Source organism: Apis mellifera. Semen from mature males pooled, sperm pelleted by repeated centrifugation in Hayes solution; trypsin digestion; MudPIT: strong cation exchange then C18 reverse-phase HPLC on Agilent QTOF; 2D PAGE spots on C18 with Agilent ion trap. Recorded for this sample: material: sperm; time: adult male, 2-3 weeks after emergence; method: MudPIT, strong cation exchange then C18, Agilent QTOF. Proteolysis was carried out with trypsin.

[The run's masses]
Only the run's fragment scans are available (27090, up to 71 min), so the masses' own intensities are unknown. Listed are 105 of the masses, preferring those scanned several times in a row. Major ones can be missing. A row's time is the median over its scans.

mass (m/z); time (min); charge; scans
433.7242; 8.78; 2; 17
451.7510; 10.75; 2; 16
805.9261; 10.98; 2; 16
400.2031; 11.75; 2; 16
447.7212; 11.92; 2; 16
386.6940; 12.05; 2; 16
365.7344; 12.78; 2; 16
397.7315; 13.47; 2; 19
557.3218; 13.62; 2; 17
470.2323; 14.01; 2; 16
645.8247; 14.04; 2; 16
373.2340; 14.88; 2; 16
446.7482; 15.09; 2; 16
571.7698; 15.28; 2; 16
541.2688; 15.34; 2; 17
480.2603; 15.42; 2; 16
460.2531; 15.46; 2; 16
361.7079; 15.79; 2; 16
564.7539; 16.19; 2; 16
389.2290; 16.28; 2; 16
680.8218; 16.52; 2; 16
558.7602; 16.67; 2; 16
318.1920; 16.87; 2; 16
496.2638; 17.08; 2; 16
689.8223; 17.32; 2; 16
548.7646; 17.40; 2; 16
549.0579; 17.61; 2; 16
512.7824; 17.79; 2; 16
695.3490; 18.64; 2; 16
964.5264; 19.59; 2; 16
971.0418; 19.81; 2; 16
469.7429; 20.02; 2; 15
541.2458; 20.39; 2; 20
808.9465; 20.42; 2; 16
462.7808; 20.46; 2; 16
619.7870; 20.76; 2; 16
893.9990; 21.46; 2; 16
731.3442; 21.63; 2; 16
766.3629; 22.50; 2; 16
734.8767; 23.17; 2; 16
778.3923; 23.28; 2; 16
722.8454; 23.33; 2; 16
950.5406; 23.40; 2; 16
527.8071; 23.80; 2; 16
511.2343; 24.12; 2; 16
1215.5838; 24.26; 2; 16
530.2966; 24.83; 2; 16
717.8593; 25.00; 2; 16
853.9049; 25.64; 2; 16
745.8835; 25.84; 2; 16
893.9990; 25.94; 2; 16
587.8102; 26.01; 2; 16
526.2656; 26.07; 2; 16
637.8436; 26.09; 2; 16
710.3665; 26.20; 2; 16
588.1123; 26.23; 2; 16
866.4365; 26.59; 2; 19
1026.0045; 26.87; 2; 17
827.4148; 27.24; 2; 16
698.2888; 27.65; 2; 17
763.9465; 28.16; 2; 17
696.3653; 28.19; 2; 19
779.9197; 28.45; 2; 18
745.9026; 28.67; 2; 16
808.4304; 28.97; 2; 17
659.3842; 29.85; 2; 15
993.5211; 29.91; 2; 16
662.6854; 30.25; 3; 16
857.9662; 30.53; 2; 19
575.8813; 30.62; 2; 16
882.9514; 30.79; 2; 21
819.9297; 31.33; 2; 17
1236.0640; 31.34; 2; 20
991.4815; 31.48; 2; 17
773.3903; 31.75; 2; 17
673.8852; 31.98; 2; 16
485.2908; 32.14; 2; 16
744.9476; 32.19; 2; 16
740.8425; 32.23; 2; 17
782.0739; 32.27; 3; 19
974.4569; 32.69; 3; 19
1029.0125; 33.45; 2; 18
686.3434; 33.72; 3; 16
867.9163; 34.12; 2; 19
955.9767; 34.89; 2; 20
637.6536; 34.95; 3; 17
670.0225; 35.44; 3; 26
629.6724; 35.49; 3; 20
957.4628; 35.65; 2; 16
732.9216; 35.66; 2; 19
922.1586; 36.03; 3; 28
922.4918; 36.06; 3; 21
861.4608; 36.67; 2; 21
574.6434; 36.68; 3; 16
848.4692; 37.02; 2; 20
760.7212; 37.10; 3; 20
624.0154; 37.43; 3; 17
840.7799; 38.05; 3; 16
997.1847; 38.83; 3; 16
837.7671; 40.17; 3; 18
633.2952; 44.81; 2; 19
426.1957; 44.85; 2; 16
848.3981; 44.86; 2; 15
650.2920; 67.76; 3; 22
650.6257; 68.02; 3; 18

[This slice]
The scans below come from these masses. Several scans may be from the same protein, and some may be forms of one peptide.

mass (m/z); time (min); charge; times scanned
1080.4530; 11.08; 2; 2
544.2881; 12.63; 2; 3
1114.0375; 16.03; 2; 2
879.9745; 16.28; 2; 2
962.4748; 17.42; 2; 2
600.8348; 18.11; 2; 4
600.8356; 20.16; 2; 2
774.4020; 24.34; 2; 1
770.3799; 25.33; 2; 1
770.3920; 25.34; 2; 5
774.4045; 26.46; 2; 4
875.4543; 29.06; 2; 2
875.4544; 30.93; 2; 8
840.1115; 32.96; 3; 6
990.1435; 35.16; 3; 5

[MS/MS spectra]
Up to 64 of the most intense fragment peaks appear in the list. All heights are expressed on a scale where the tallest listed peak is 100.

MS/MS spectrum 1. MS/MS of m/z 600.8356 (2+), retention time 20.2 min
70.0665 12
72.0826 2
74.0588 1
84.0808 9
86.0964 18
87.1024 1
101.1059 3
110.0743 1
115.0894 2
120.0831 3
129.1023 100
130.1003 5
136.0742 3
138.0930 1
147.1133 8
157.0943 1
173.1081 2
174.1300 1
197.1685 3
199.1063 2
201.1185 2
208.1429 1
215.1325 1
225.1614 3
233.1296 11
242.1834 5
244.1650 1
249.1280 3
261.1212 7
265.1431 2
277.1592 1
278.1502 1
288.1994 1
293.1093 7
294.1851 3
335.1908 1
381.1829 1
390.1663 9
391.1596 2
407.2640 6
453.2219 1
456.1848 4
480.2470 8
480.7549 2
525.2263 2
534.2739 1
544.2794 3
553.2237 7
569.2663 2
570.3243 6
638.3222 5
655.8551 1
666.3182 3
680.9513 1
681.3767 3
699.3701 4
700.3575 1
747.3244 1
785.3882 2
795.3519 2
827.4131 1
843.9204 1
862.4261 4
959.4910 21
Assigned peaks:
70.0665 → immonium P
84.0808 → immonium K-17
86.0964 → immonium L/I
101.1059 → immonium K
120.0831 → immonium F
129.1023 → y1-18
136.0742 → immonium Y
147.1133 → y1
225.1614 → b2-17
242.1834 → b2
277.1592 → y2-17
294.1851 → y2
390.1663 → PYE internal
407.2640 → y3
480.2470 → y7^2+
480.7549 → y7^2+ isotope
544.2794 → y8^2+
553.2237 → PYEY internal
569.2663 → YEYL internal
570.3243 → y4
666.3182 → PYEYL internal
681.3767 → y5-18
699.3701 → y5
862.4261 → y6
959.4910 → y7
Leading candidate: LKPYEYLFK
Estimated probability: 99%
Protein: acid phosphatase (100577516, A0A7M7GUP2)

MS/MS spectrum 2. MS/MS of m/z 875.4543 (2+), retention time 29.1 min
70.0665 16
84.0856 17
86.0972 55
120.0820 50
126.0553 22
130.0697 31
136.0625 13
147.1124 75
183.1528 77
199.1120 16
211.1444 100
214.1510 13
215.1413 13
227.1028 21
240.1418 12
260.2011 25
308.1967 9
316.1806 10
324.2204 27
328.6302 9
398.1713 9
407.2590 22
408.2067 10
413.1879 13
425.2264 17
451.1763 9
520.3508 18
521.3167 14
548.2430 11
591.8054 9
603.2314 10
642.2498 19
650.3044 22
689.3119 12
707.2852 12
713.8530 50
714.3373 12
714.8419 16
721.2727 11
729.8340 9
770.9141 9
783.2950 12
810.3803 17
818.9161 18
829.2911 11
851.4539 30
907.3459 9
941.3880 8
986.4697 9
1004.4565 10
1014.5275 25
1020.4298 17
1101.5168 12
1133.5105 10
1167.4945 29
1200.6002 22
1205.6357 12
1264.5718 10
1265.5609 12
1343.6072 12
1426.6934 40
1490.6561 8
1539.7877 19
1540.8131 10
Assigned peaks:
70.0665 → immonium P
86.0972 → immonium L/I
120.0820 → immonium F
147.1124 → y1
183.1528 → a2
199.1120 → PE-28 internal
211.1444 → b2
227.1028 → PE internal
260.2011 → y2
308.1967 → PLP internal
324.2204 → b3
407.2590 → y3
413.1879 → PEW internal
520.3508 → y4
591.8054 → y9-18^2+
713.8530 → y11^2+
810.3803 → y13-17^2+
818.9161 → y13^2+
851.4539 → y7
986.4697 → b8
1014.5275 → y8
1101.5168 → b9
1200.6002 → y9
1343.6072 → b11
1426.6934 → y11
1539.7877 → y12
1540.8131 → y12 isotope
Leading candidate: LPLPEWYSDEIFIK
Estimated probability: 99%
Protein: acid phosphatase (100577516, A0A7M7GUP2)

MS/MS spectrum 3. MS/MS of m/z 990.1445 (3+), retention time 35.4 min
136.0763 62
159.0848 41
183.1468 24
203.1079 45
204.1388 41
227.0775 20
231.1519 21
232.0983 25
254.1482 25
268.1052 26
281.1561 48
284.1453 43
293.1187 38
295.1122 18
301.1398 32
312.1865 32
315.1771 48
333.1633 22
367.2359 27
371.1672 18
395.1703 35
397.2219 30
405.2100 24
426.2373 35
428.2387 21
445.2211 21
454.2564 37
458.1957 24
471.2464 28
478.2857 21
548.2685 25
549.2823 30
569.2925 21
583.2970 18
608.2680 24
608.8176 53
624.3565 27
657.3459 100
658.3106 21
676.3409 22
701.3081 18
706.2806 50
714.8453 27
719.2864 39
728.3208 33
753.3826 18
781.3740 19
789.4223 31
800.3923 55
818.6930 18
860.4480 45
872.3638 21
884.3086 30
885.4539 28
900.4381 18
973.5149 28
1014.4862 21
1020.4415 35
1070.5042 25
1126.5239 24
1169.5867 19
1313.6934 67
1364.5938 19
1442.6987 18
Assigned peaks:
136.0763 → immonium Y
203.1079 → a2
204.1388 → y2
315.1771 → y3-18
548.2685 → y5
608.8176 → y11^2+
657.3459 → y12^2+
781.3740 → b7-18
789.4223 → y7
860.4480 → y8
900.4381 → b8
973.5149 → y9
1014.4862 → b9
1313.6934 → y12
1442.6987 → y13
Leading candidate: TELPPNFTNFAMYEPWGLAQLTNEGK
Estimated probability: 90%
Protein: acid phosphatase (100577516, A0A7M7GUP2)

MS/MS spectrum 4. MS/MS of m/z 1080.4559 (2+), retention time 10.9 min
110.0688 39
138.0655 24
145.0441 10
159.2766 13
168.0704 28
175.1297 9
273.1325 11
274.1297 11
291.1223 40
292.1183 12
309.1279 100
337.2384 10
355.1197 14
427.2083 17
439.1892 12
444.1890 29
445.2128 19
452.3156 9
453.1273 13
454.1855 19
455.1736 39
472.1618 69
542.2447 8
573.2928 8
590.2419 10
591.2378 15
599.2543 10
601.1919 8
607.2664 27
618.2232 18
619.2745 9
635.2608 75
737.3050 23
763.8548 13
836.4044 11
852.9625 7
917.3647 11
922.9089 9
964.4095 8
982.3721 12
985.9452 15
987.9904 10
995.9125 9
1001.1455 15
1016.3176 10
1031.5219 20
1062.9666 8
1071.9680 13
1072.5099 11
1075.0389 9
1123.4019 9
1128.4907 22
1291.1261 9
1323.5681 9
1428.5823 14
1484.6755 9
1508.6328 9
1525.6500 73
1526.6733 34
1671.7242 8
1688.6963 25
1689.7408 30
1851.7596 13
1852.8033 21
Assigned peaks:
110.0688 → immonium H
291.1223 → b3-18
309.1279 → b3
427.2083 → y3
454.1855 → b4-18
455.1736 → b4-17
542.2447 → y4
590.2419 → b10-17^2+
607.2664 → a5
618.2232 → b5-17
635.2608 → b5
917.3647 → b8-17
964.4095 → y8
985.9452 → y16-18^2+
1071.9680 → parent-17^2+
1323.5681 → y11-18
1428.5823 → y12
1508.6328 → y13-17
1525.6500 → y13
1526.6733 → y13 isotope
1671.7242 → y14-17
1688.6963 → y14
1851.7596 → y15
1852.8033 → b16-18
Leading candidate: GNHYYPSDVYAYSTDHDR
Estimated probability: 90%
Protein: acid phosphatase (100577516, A0A7M7GUP2)

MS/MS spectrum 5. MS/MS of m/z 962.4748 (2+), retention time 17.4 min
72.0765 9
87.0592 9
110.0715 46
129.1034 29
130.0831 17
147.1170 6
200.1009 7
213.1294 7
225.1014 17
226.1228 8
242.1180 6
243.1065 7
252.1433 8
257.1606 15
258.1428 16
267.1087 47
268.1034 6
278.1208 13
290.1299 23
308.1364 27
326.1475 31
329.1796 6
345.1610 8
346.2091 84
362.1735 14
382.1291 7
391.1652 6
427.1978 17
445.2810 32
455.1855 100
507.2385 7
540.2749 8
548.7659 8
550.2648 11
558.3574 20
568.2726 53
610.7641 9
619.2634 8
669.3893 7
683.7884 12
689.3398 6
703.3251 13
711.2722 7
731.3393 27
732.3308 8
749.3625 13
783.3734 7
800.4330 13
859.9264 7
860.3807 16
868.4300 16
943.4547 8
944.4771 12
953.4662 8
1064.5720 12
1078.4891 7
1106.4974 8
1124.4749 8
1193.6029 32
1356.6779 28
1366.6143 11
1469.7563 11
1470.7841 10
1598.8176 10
Assigned peaks:
110.0715 → immonium H
129.1034 → y1-18
130.0831 → y1-17
147.1170 → y1
200.1009 → AQ internal
225.1014 → SH internal
243.1065 → NQ internal
257.1606 → y2-18
258.1428 → y2-17
267.1087 → HE internal
308.1364 → b3-18
326.1475 → b3
329.1796 → y3-17
346.2091 → y3
427.1978 → a4
445.2810 → y4
455.1855 → b4
507.2385 → LYET internal
540.2749 → a5
550.2648 → b5-18
558.3574 → y5
568.2726 → b5
610.7641 → b10-18^2+
669.3893 → y6-17
683.7884 → b11^2+
731.3393 → b6
732.3308 → b6 isotope
800.4330 → y7
859.9264 → y14-17^2+
860.3807 → b7
868.4300 → y14^2+
953.4662 → parent-18^2+
1064.5720 → y9
1106.4974 → b9-18
1124.4749 → b9
1193.6029 → y10
1356.6779 → y11
1366.6143 → b11
1469.7563 → y12
1470.7841 → y12 isotope
1598.8176 → y13
Leading candidate: TSHELYETYNQLVAQK
Estimated probability: 99%
Protein: acid phosphatase (100577516, A0A7M7GUP2)

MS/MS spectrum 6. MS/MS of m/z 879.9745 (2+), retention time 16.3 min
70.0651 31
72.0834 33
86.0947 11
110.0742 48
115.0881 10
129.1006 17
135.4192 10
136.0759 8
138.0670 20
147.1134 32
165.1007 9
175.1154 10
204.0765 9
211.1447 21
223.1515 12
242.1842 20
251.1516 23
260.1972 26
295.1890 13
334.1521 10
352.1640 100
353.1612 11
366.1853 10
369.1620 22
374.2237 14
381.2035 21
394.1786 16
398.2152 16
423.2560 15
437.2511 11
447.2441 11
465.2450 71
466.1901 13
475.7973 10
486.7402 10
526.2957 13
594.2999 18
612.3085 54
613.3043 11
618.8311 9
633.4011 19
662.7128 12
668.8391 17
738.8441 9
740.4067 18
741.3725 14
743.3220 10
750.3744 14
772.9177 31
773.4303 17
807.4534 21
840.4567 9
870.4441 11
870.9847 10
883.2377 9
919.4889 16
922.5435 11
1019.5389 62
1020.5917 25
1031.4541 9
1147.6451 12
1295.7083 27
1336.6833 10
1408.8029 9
Assigned peaks:
70.0651 → immonium P
72.0834 → immonium V
86.0947 → immonium L/I
110.0742 → immonium H
129.1006 → y1-18
136.0759 → immonium Y
147.1134 → y1
211.1447 → PL internal
223.1515 → HL-28 internal
242.1842 → y2-18
251.1516 → HL internal
260.1972 → y2
334.1521 → b3-18
352.1640 → b3
353.1612 → b3 isotope
398.2152 → HLF internal
423.2560 → y3
437.2511 → a4
447.2441 → b4-18
465.2450 → b4
594.2999 → b5-18
612.3085 → b5
613.3043 → b5 isotope
633.4011 → y5
668.8391 → b12^2+
740.4067 → b6
741.3725 → b13-18^2+
750.3744 → b13^2+
772.9177 → y13^2+
773.4303 → y13^2+ isotope
807.4534 → y7
870.9847 → parent-18^2+
1019.5389 → y9
1147.6451 → y10
1336.6833 → b12
Leading candidate: VDHLFKPDSSPLYLK
Estimated probability: 99%
Protein: acid phosphatase (100577516, A0A7M7GUP2)

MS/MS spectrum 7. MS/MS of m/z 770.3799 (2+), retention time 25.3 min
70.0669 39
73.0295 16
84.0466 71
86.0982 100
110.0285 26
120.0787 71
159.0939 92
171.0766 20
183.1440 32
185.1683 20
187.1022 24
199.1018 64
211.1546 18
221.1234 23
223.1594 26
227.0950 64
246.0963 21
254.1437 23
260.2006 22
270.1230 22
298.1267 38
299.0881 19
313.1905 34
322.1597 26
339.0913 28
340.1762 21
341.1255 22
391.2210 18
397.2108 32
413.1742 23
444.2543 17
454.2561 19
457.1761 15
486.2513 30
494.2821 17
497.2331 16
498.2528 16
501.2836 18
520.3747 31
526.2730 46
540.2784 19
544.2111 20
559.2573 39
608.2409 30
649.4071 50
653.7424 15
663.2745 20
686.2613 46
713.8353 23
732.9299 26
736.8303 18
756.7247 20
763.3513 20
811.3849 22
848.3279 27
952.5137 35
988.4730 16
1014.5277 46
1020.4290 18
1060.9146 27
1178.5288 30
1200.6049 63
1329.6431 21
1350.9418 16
Compared with scan 2, the neutral mass is about 210.15 Da lighter. Shared peaks include scan 2's y2, y8 and y9. Shifted by that mass, divided by the ion's charge: scan 2's y12 to 1329.6431 (y10 here), y13^2+ to 713.8353 (y11^2+ here).
Assigned peaks:
70.0669 → immonium P
84.0466 → immonium E-18
86.0982 → immonium L/I
120.0787 → immonium F
159.0939 → immonium W
260.2006 → y2
526.2730 → b4
649.4071 → y5
663.2745 → PEWYS internal
713.8353 → y11^2+
1014.5277 → y8
1020.4290 → b8
1200.6049 → y9
1329.6431 → y10
Leading candidate: LPEWYSDEIFIK
Estimated probability: 90%
Protein: acid phosphatase (100577516, A0A7M7GUP2)

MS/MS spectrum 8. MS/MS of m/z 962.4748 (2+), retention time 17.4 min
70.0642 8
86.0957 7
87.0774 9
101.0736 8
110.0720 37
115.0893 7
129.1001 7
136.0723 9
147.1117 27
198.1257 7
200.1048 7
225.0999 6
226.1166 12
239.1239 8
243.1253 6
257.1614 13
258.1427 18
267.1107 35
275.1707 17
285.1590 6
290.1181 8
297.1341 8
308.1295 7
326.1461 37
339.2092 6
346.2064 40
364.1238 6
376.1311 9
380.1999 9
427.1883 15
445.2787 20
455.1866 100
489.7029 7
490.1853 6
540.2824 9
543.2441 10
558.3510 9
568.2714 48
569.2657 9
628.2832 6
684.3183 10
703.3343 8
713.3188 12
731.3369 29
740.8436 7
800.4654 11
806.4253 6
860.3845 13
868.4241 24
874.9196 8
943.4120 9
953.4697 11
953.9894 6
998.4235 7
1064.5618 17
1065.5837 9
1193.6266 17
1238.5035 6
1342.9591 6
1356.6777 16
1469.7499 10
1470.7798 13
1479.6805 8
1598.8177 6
The same precursor as scan 5 and at about the same time. Recurring here: that scan's y4, y5, y9, y10, y11, y12, y13 and y14^2+.
Assigned peaks:
86.0957 → immonium L/I
101.0736 → immonium Q
110.0720 → immonium H
129.1001 → y1-18
147.1117 → y1
200.1048 → AQ internal
225.0999 → SH internal
257.1614 → y2-18
258.1427 → y2-17
267.1107 → HE internal
275.1707 → y2
308.1295 → b3-18
326.1461 → b3
346.2064 → y3
427.1883 → a4
445.2787 → y4
455.1866 → b4
540.2824 → a5
558.3510 → y5
568.2714 → b5
569.2657 → b5 isotope
703.3343 → a6
713.3188 → b6-18
731.3369 → b6
800.4654 → y7
860.3845 → b7
868.4241 → y14^2+
943.4120 → b8-18
953.4697 → parent-18^2+
953.9894 → parent-17^2+
1064.5618 → y9
1193.6266 → y10
1238.5035 → b10
1356.6777 → y11
1469.7499 → y12
1479.6805 → b12
1598.8177 → y13
Leading candidate: TSHELYETYNQLVAQK
Estimated probability: 99%
Protein: acid phosphatase (100577516, A0A7M7GUP2)

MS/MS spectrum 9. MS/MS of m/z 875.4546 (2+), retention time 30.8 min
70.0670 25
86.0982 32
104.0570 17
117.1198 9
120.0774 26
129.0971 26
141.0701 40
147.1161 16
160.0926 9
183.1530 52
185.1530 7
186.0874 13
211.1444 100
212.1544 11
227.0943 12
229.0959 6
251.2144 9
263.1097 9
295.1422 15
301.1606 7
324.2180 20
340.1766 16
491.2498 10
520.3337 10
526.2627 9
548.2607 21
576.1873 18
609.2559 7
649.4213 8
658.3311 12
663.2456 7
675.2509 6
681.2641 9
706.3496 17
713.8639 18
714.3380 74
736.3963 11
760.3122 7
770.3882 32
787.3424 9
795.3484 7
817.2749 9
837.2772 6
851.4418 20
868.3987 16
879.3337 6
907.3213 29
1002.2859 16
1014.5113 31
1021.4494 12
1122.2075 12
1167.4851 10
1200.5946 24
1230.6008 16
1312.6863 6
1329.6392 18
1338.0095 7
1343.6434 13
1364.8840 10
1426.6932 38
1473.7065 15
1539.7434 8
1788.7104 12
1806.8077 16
Same precursor as scan 2, but 2 min later. Recurring here: that scan's b2, b3, y1, y7, y8, y9, y11 and y11^2+.
Assigned peaks:
70.0670 → immonium P
86.0982 → immonium L/I
147.1161 → y1
183.1530 → a2
211.1444 → b2
324.2180 → b3
520.3337 → y4
526.2627 → LPEW internal
713.8639 → y11^2+
736.3963 → b6
770.3882 → y12^2+
851.4418 → y7
1014.5113 → y8
1200.5946 → y9
1230.6008 → b10
1329.6392 → y10
1343.6434 → b11
1426.6932 → y11
1539.7434 → y12
Leading candidate: LPLPEWYSDEIFIK
Estimated probability: 99%
Protein: acid phosphatase (100577516, A0A7M7GUP2)

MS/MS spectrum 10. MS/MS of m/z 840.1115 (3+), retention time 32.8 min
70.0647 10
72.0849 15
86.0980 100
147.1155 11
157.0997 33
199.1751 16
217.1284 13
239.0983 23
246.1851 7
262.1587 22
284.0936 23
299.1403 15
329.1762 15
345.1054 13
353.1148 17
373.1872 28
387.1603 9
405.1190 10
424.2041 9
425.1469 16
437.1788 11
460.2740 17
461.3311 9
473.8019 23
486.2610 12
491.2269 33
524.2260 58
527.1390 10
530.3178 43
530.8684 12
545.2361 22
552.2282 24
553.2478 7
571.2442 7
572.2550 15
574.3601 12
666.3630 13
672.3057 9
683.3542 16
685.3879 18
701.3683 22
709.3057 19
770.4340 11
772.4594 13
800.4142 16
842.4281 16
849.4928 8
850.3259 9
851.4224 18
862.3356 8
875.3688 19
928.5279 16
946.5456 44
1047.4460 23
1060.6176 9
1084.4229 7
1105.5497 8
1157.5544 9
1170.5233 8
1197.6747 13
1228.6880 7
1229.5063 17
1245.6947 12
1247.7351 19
Assigned peaks:
70.0647 → immonium P
86.0980 → immonium L/I
147.1155 → y1
246.1851 → y2
284.0936 → b3-17
345.1054 → NDD internal
373.1872 → PFQ internal
491.2269 → FQNT internal
524.2260 → b10^2+
530.3178 → y9^2+
572.2550 → b11-17^2+
574.3601 → y5
672.3057 → b13-17^2+
685.3879 → y6-17
701.3683 → PFQNTI internal
849.4928 → y7
928.5279 → y8-18
946.5456 → y8
1047.4460 → b10
1228.6880 → y11-17
Leading candidate: ANDDKVTMGDILSVLPFQNTIVK
Estimated probability: 90%
Protein: 5'-nucleotidase (410539, A0A7M7TF36)

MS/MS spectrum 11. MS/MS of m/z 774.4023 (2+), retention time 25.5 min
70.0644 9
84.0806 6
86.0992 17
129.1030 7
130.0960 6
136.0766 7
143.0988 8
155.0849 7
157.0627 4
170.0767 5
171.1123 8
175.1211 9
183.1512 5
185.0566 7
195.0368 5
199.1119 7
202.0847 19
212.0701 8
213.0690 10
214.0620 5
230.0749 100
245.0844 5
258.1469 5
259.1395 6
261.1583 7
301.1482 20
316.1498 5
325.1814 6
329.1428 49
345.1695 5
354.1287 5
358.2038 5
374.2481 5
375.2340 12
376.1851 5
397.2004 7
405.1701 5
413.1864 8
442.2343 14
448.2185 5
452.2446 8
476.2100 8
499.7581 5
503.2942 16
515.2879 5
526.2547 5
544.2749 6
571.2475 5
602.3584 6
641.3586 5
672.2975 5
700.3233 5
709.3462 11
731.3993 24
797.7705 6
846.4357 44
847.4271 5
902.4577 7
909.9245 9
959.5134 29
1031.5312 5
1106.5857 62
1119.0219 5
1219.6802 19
Assigned peaks:
86.0992 → immonium L/I
175.1211 → y1
202.0847 → a2
212.0701 → b2-18
230.0749 → b2
261.1583 → IF internal
301.1482 → a3
329.1428 → b3
358.2038 → y3-17
374.2481 → IFL internal
375.2340 → y3
376.1851 → FLD internal
442.2343 → b4
503.2942 → y4
602.3584 → y5
731.3993 → y6
846.4357 → y7
847.4271 → y7 isotope
959.5134 → y8
1106.5857 → y9
1219.6802 → y10
Leading candidate: DNVIFLDEVQSIR
Estimated probability: 99%
Protein: 5'-nucleotidase (410539, A0A7M7TF36)

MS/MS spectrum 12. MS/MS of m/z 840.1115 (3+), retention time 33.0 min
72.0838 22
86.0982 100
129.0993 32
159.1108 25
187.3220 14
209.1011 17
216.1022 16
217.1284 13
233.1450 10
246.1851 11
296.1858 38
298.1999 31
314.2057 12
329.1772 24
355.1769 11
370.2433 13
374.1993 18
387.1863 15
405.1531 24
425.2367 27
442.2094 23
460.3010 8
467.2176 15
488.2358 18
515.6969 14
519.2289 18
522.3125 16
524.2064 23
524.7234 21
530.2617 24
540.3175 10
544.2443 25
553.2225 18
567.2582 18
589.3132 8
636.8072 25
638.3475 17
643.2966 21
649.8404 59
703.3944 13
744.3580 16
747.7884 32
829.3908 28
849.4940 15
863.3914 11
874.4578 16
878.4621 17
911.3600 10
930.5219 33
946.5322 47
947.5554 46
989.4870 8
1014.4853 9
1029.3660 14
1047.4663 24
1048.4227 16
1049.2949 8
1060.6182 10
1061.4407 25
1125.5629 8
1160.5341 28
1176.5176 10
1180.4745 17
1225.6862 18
Same precursor as scan 10 and at about the same time. The peaks in common include that scan's b10, y2, y7 and y8.
Assigned peaks:
72.0838 → immonium V
86.0982 → immonium L/I
246.1851 → y2
314.2057 → ILS internal
405.1531 → TMGD internal
425.2367 → y7^2+
460.3010 → y4
515.6969 → b10-17^2+
524.2064 → b10^2+
544.2443 → b5
643.2966 → b6
744.3580 → b7
849.4940 → y7
946.5322 → y8
1047.4663 → b10
1160.5341 → b11
Leading candidate: ANDDKVTMGDILSVLPFQNTIVK
Estimated probability: 90%
Protein: 5'-nucleotidase (410539, A0A7M7TF36)

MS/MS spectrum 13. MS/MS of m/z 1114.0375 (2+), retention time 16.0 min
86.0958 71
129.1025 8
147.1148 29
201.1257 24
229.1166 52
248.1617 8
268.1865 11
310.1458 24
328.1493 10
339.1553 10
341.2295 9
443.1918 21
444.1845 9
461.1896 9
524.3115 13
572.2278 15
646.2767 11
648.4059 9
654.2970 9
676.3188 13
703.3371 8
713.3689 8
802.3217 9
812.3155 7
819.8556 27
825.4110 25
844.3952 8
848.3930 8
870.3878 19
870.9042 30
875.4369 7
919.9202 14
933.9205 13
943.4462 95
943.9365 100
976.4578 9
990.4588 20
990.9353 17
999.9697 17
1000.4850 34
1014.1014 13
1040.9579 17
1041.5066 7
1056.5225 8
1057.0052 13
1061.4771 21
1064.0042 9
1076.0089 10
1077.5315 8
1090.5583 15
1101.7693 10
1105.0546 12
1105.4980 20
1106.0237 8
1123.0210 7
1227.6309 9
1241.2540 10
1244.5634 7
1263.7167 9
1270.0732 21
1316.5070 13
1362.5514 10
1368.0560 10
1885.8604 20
Assigned peaks:
86.0958 → immonium L/I
129.1025 → y1-18
147.1148 → y1
201.1257 → a2
229.1166 → b2
248.1617 → y2
328.1493 → PTE internal
524.3115 → y4
572.2278 → PTEDE internal
713.3689 → y11-18^2+
825.4110 → y6
844.3952 → y13^2+
933.9205 → b15^2+
943.4462 → y15^2+
943.9365 → y15^2+ isotope
990.4588 → b16^2+
999.9697 → y16^2+
1000.4850 → b9
1040.9579 → b17^2+
1056.5225 → y17^2+
1090.5583 → y8
1105.0546 → parent-18^2+
1105.4980 → parent-17^2+
1227.6309 → y9
1885.8604 → y15
Leading candidate: DLIPTEDESHHKWDYLTK
Estimated probability: 99%
Protein: acid phosphatase (100577516, A0A7M7GUP2)

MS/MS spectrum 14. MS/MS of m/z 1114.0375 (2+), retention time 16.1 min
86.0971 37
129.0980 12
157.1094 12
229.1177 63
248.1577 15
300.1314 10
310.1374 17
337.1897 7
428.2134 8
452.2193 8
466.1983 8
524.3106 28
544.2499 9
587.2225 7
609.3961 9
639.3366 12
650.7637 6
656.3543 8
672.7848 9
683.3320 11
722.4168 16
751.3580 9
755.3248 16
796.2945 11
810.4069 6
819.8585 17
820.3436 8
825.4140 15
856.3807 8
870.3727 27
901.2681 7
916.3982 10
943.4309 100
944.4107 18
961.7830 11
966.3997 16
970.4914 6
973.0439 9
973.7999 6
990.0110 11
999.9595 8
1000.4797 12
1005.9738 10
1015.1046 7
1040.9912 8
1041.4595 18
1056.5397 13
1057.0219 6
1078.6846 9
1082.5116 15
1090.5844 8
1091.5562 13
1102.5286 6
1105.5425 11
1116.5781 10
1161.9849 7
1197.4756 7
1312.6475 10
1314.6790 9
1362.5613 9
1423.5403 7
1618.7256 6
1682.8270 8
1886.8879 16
Same precursor as scan 13 and at about the same time. Shared peaks include scan 13's b2, b9, y2, y4, y6, y15^2+, y16^2+ and y17^2+.
Assigned peaks:
86.0971 → immonium L/I
229.1177 → b2
248.1577 → y2
524.3106 → y4
639.3366 → y5
825.4140 → y6
943.4309 → y15^2+
999.9595 → y16^2+
1000.4797 → b9
1040.9912 → b17^2+
1056.5397 → y17^2+
1090.5844 → y8
1105.5425 → parent-17^2+
1314.6790 → y10
Leading candidate: DLIPTEDESHHKWDYLTK
Estimated probability: 99%
Protein: acid phosphatase (100577516, A0A7M7GUP2)

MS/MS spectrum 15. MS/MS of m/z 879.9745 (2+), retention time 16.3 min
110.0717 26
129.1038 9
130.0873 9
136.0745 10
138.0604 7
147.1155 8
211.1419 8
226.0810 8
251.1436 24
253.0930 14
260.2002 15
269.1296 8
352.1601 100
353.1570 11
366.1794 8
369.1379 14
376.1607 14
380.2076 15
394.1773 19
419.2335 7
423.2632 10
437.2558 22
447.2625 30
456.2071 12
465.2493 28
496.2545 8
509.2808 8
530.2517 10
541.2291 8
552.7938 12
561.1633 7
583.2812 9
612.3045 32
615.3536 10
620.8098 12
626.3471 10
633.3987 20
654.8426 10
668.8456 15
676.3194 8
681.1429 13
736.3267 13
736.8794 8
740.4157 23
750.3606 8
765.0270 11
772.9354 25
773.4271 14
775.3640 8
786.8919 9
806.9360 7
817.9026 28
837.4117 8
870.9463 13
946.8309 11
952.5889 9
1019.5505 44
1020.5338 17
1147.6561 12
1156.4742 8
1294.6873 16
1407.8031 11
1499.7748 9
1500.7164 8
The same precursor as scan 6 and at about the same time. The peaks in common include that scan's b13^2+, y1, y2, y3, y5, y9, y10 and y13^2+.
Assigned peaks:
110.0717 → immonium H
129.1038 → y1-18
130.0873 → y1-17
136.0745 → immonium Y
147.1155 → y1
211.1419 → PL internal
253.0930 → DH internal
260.2002 → y2
352.1601 → b3
353.1570 → b3 isotope
366.1794 → DHL internal
419.2335 → b7^2+
423.2632 → y3
437.2558 → a4
465.2493 → b4
612.3045 → b5
633.3987 → y5
668.8456 → b12^2+
740.4157 → b6
750.3606 → b13^2+
772.9354 → y13^2+
773.4271 → y13^2+ isotope
806.9360 → b14^2+
870.9463 → parent-18^2+
1019.5505 → y9
1147.6561 → y10
1294.6873 → y11
1407.8031 → y12
1499.7748 → b13
Leading candidate: VDHLFKPDSSPLYLK
Estimated probability: 99%
Protein: acid phosphatase (100577516, A0A7M7GUP2)

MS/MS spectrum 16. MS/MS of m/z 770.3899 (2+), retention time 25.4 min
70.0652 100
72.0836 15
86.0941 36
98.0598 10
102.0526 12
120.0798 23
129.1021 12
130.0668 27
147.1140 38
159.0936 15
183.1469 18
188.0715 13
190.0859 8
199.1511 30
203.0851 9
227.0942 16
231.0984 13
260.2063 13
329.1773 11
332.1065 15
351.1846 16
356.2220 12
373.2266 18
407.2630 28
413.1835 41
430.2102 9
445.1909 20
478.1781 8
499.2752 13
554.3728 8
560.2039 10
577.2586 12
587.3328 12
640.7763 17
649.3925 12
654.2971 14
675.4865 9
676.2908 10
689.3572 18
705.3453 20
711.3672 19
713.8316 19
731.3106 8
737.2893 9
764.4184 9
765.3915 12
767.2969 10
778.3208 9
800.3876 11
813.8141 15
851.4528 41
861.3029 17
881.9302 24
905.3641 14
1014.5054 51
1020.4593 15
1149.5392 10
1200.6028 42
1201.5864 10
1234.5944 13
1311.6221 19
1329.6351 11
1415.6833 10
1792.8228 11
Same precursor as scan 7 and at about the same time. The peaks in common include that scan's y2, y5, y8, y9, y10 and y11^2+.
Assigned peaks:
70.0652 → immonium P
86.0941 → immonium L/I
102.0526 → immonium E
120.0798 → immonium F
129.1021 → y1-18
147.1140 → y1
159.0936 → immonium W
183.1469 → a2
260.2063 → y2
332.1065 → SDE internal
407.2630 → y3
413.1835 → PEW internal
445.1909 → SDEI internal
649.3925 → y5
705.3453 → y11-17^2+
713.8316 → y11^2+
764.4184 → y6
851.4528 → y7
1014.5054 → y8
1020.4593 → b8
1200.6028 → y9
1201.5864 → y9 isotope
1311.6221 → y10-18
1329.6351 → y10
Leading candidate: LPEWYSDEIFIK
Estimated probability: 99%
Protein: acid phosphatase (100577516, A0A7M7GUP2)

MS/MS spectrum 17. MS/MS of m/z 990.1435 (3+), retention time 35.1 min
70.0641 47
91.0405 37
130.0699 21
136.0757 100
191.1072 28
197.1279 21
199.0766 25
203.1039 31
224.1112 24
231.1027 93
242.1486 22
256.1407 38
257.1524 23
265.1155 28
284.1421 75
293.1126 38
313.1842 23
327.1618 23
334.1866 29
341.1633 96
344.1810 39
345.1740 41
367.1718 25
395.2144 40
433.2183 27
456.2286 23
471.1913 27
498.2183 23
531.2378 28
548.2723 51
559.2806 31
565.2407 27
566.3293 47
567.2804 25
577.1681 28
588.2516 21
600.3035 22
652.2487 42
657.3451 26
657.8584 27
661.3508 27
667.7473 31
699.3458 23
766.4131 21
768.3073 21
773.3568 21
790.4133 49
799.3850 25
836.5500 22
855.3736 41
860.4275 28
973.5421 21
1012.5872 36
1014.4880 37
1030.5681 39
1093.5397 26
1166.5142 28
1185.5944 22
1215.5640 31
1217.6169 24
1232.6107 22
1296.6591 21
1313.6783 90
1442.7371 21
Same precursor as scan 3 and at about the same time. Recurring here: that scan's b9, y5, y12 and y12^2+.
Assigned peaks:
70.0641 → immonium P
136.0757 → immonium Y
203.1039 → a2
224.1112 → y4^2+
231.1027 → b2
242.1486 → GLA internal
313.1842 → LAQ internal
341.1633 → PWG internal
344.1810 → b3
395.2144 → y7^2+
456.2286 → PPNF internal
531.2378 → y5-17
548.2723 → y5
600.3035 → y11-17^2+
657.3451 → y12^2+
661.3508 → y6
799.3850 → b7
860.4275 → y8
973.5421 → y9
1014.4880 → b9
1030.5681 → y10
1215.5640 → b11-17
1232.6107 → b11
1296.6591 → y12-17
1313.6783 → y12
1442.7371 → y13
Leading candidate: TELPPNFTNFAMYEPWGLAQLTNEGK
Estimated probability: 99%
Protein: acid phosphatase (100577516, A0A7M7GUP2)

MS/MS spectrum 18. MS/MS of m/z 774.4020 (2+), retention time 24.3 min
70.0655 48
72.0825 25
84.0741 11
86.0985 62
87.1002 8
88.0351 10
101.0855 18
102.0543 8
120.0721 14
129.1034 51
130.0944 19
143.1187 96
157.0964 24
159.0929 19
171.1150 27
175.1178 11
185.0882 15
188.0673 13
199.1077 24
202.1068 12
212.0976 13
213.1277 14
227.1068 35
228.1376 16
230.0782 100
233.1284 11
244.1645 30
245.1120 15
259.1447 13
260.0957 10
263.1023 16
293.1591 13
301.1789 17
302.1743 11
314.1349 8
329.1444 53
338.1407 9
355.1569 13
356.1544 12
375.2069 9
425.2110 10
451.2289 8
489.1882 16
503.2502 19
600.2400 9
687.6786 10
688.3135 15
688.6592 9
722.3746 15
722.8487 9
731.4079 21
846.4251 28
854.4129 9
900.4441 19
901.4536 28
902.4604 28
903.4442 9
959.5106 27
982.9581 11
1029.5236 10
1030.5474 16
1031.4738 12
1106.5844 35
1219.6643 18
Same precursor as scan 11. Recurring here: that scan's b2, b3, y1, y6, y7, y8, y9 and y10.
Assigned peaks:
72.0825 → immonium V
86.0985 → immonium L/I
87.1002 → immonium L/I isotope
102.0543 → immonium E
175.1178 → y1
230.0782 → b2
329.1444 → b3
425.2110 → b4-17
731.4079 → y6
846.4251 → y7
959.5106 → y8
1106.5844 → y9
1219.6643 → y10
Leading candidate: DNVIFLDEVQSIR
Estimated probability: 99%
Protein: 5'-nucleotidase (410539, A0A7M7TF36)

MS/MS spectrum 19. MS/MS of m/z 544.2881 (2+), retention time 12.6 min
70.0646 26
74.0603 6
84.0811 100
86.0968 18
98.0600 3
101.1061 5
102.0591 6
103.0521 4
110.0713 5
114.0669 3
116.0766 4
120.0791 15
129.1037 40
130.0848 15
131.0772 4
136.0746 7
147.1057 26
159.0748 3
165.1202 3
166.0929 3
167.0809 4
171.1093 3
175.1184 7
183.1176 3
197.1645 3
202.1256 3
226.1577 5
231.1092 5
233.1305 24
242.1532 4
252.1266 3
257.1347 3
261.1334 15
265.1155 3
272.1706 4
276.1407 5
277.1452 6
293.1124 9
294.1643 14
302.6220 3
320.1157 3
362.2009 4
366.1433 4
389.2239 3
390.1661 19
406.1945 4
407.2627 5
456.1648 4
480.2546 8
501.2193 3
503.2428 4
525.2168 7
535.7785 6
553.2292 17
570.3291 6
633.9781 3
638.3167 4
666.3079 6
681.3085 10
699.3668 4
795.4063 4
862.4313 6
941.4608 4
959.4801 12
Compared with scan 1, this peptide measures about 113.10 Da lighter. The peaks in common include that scan's y3, y4, y5, y6, y7 and y7^2+.
Assigned peaks:
70.0646 → immonium P
84.0811 → immonium K-17
86.0968 → immonium L/I
101.1061 → a1
120.0791 → immonium F
129.1037 → y1-18
130.0848 → y1-17
136.0746 → immonium Y
226.1577 → b2
277.1452 → y2-17
389.2239 → b3
390.1661 → PYE internal
406.1945 → EYL internal
407.2627 → y3
480.2546 → y7^2+
501.2193 → b4-17
535.7785 → parent-17^2+
553.2292 → PYEY internal
570.3291 → y4
666.3079 → PYEYL internal
681.3085 → b5
699.3668 → y5
862.4313 → y6
941.4608 → b7
959.4801 → y7
Leading candidate: KPYEYLFK
Estimated probability: 90%
Protein: acid phosphatase (100577516, A0A7M7GUP2)

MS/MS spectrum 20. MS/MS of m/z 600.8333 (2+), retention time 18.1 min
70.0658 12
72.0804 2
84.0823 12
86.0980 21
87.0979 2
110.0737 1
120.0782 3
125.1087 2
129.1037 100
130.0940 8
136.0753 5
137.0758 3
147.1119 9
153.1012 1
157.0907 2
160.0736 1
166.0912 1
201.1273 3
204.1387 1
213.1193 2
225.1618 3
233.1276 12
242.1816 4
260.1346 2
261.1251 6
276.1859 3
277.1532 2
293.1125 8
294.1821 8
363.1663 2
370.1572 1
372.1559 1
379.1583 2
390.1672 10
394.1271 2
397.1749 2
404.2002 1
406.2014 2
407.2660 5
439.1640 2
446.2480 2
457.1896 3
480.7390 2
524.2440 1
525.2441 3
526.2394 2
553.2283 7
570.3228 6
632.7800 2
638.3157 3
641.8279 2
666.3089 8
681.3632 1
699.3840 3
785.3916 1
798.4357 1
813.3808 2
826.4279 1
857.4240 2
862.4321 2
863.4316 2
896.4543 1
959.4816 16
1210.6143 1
The same precursor as scan 1, but 2 min earlier. Shared peaks include scan 1's b2, y1, y2, y3, y4, y5, y6 and y7.
Assigned peaks:
70.0658 → immonium P
84.0823 → immonium K-17
86.0980 → immonium L/I
120.0782 → immonium F
129.1037 → y1-18
136.0753 → immonium Y
147.1119 → y1
225.1618 → b2-17
242.1816 → b2
277.1532 → y2-17
294.1821 → y2
372.1559 → PYE-18 internal
390.1672 → PYE internal
406.2014 → EYL internal
407.2660 → y3
553.2283 → PYEY internal
570.3228 → y4
666.3089 → PYEYL internal
681.3632 → y5-18
699.3840 → y5
813.3808 → PYEYLF internal
862.4321 → y6
863.4316 → y6 isotope
959.4816 → y7
Leading candidate: LKPYEYLFK
Estimated probability: 99%
Protein: acid phosphatase (100577516, A0A7M7GUP2)

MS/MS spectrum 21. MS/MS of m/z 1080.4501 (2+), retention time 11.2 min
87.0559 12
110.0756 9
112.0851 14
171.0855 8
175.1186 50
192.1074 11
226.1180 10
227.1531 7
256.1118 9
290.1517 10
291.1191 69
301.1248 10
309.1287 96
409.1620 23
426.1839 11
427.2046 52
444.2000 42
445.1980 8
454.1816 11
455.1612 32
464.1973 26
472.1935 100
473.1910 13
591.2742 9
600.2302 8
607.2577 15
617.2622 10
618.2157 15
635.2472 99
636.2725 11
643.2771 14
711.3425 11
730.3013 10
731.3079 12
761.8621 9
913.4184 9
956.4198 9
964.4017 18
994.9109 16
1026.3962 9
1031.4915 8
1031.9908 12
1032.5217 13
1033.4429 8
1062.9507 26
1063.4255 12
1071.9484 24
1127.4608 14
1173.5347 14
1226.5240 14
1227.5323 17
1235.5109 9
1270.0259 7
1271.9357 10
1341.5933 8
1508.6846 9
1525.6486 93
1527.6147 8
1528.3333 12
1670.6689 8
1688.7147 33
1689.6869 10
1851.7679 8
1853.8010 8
The same precursor as scan 4 and at about the same time. The peaks in common include scan 4's b3, b5, y3, y8, y13, y14 and y15.
Assigned peaks:
87.0559 → immonium N
112.0851 → immonium R-17
175.1186 → y1
290.1517 → y2
291.1191 → b3-18
301.1248 → HY internal
309.1287 → b3
427.2046 → y3
444.2000 → a4
445.1980 → a4 isotope
454.1816 → b4-18
455.1612 → b4-17
464.1973 → HYY internal
472.1935 → b4
473.1910 → b4 isotope
607.2577 → a5
617.2622 → b5-18
618.2157 → b5-17
635.2472 → b5
643.2771 → y5
730.3013 → y6
964.4017 → y8
994.9109 → y16^2+
1033.4429 → b9
1071.9484 → parent-17^2+
1127.4608 → y9
1226.5240 → y10
1227.5323 → y10 isotope
1341.5933 → y11
1525.6486 → y13
1670.6689 → y14-18
1688.7147 → y14
1851.7679 → y15
1853.8010 → b16-17
Leading candidate: GNHYYPSDVYAYSTDHDR
Estimated probability: 99%
Protein: acid phosphatase (100577516, A0A7M7GUP2)

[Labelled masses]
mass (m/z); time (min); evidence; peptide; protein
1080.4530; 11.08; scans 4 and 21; GNHYYPSDVYAYSTDHDR; acid phosphatase (A0A7M7GUP2)
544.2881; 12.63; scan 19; KPYEYLFK; acid phosphatase (A0A7M7GUP2)
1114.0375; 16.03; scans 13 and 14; DLIPTEDESHHKWDYLTK; acid phosphatase (A0A7M7GUP2)
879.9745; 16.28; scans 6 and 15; VDHLFKPDSSPLYLK; acid phosphatase (A0A7M7GUP2)
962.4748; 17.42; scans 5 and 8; TSHELYETYNQLVAQK; acid phosphatase (A0A7M7GUP2)
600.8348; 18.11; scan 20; LKPYEYLFK; acid phosphatase (A0A7M7GUP2)
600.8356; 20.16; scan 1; LKPYEYLFK; acid phosphatase (A0A7M7GUP2)
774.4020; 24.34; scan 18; DNVIFLDEVQSIR; 5'-nucleotidase (A0A7M7TF36)
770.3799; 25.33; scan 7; LPEWYSDEIFIK; acid phosphatase (A0A7M7GUP2)
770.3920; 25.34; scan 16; LPEWYSDEIFIK; acid phosphatase (A0A7M7GUP2)
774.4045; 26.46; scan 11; DNVIFLDEVQSIR; 5'-nucleotidase (A0A7M7TF36)
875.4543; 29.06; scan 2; LPLPEWYSDEIFIK; acid phosphatase (A0A7M7GUP2)
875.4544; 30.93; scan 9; LPLPEWYSDEIFIK; acid phosphatase (A0A7M7GUP2)
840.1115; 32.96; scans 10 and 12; ANDDKVTMGDILSVLPFQNTIVK; 5'-nucleotidase (A0A7M7TF36)
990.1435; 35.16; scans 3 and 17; TELPPNFTNFAMYEPWGLAQLTNEGK; acid phosphatase (A0A7M7GUP2)

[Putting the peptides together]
- Scans 1, 2, 3, 4, 5, 6, 7, 8, 9, 13, 14, 15, 16, 17, 19, 20 and 21: 9 peptides of acid phosphatase (100577516, A0A7M7GUP2). These scans cover residues 53-78, 97-114, 153-167, 182-190, 202-217, 221-234 and 358-375 of its 391 residues.
- Scans 10, 11, 12 and 18: 2 peptides of 5'-nucleotidase (410539, A0A7M7TF36). These scans cover residues 194-206 and 407-429 of its 593 residues.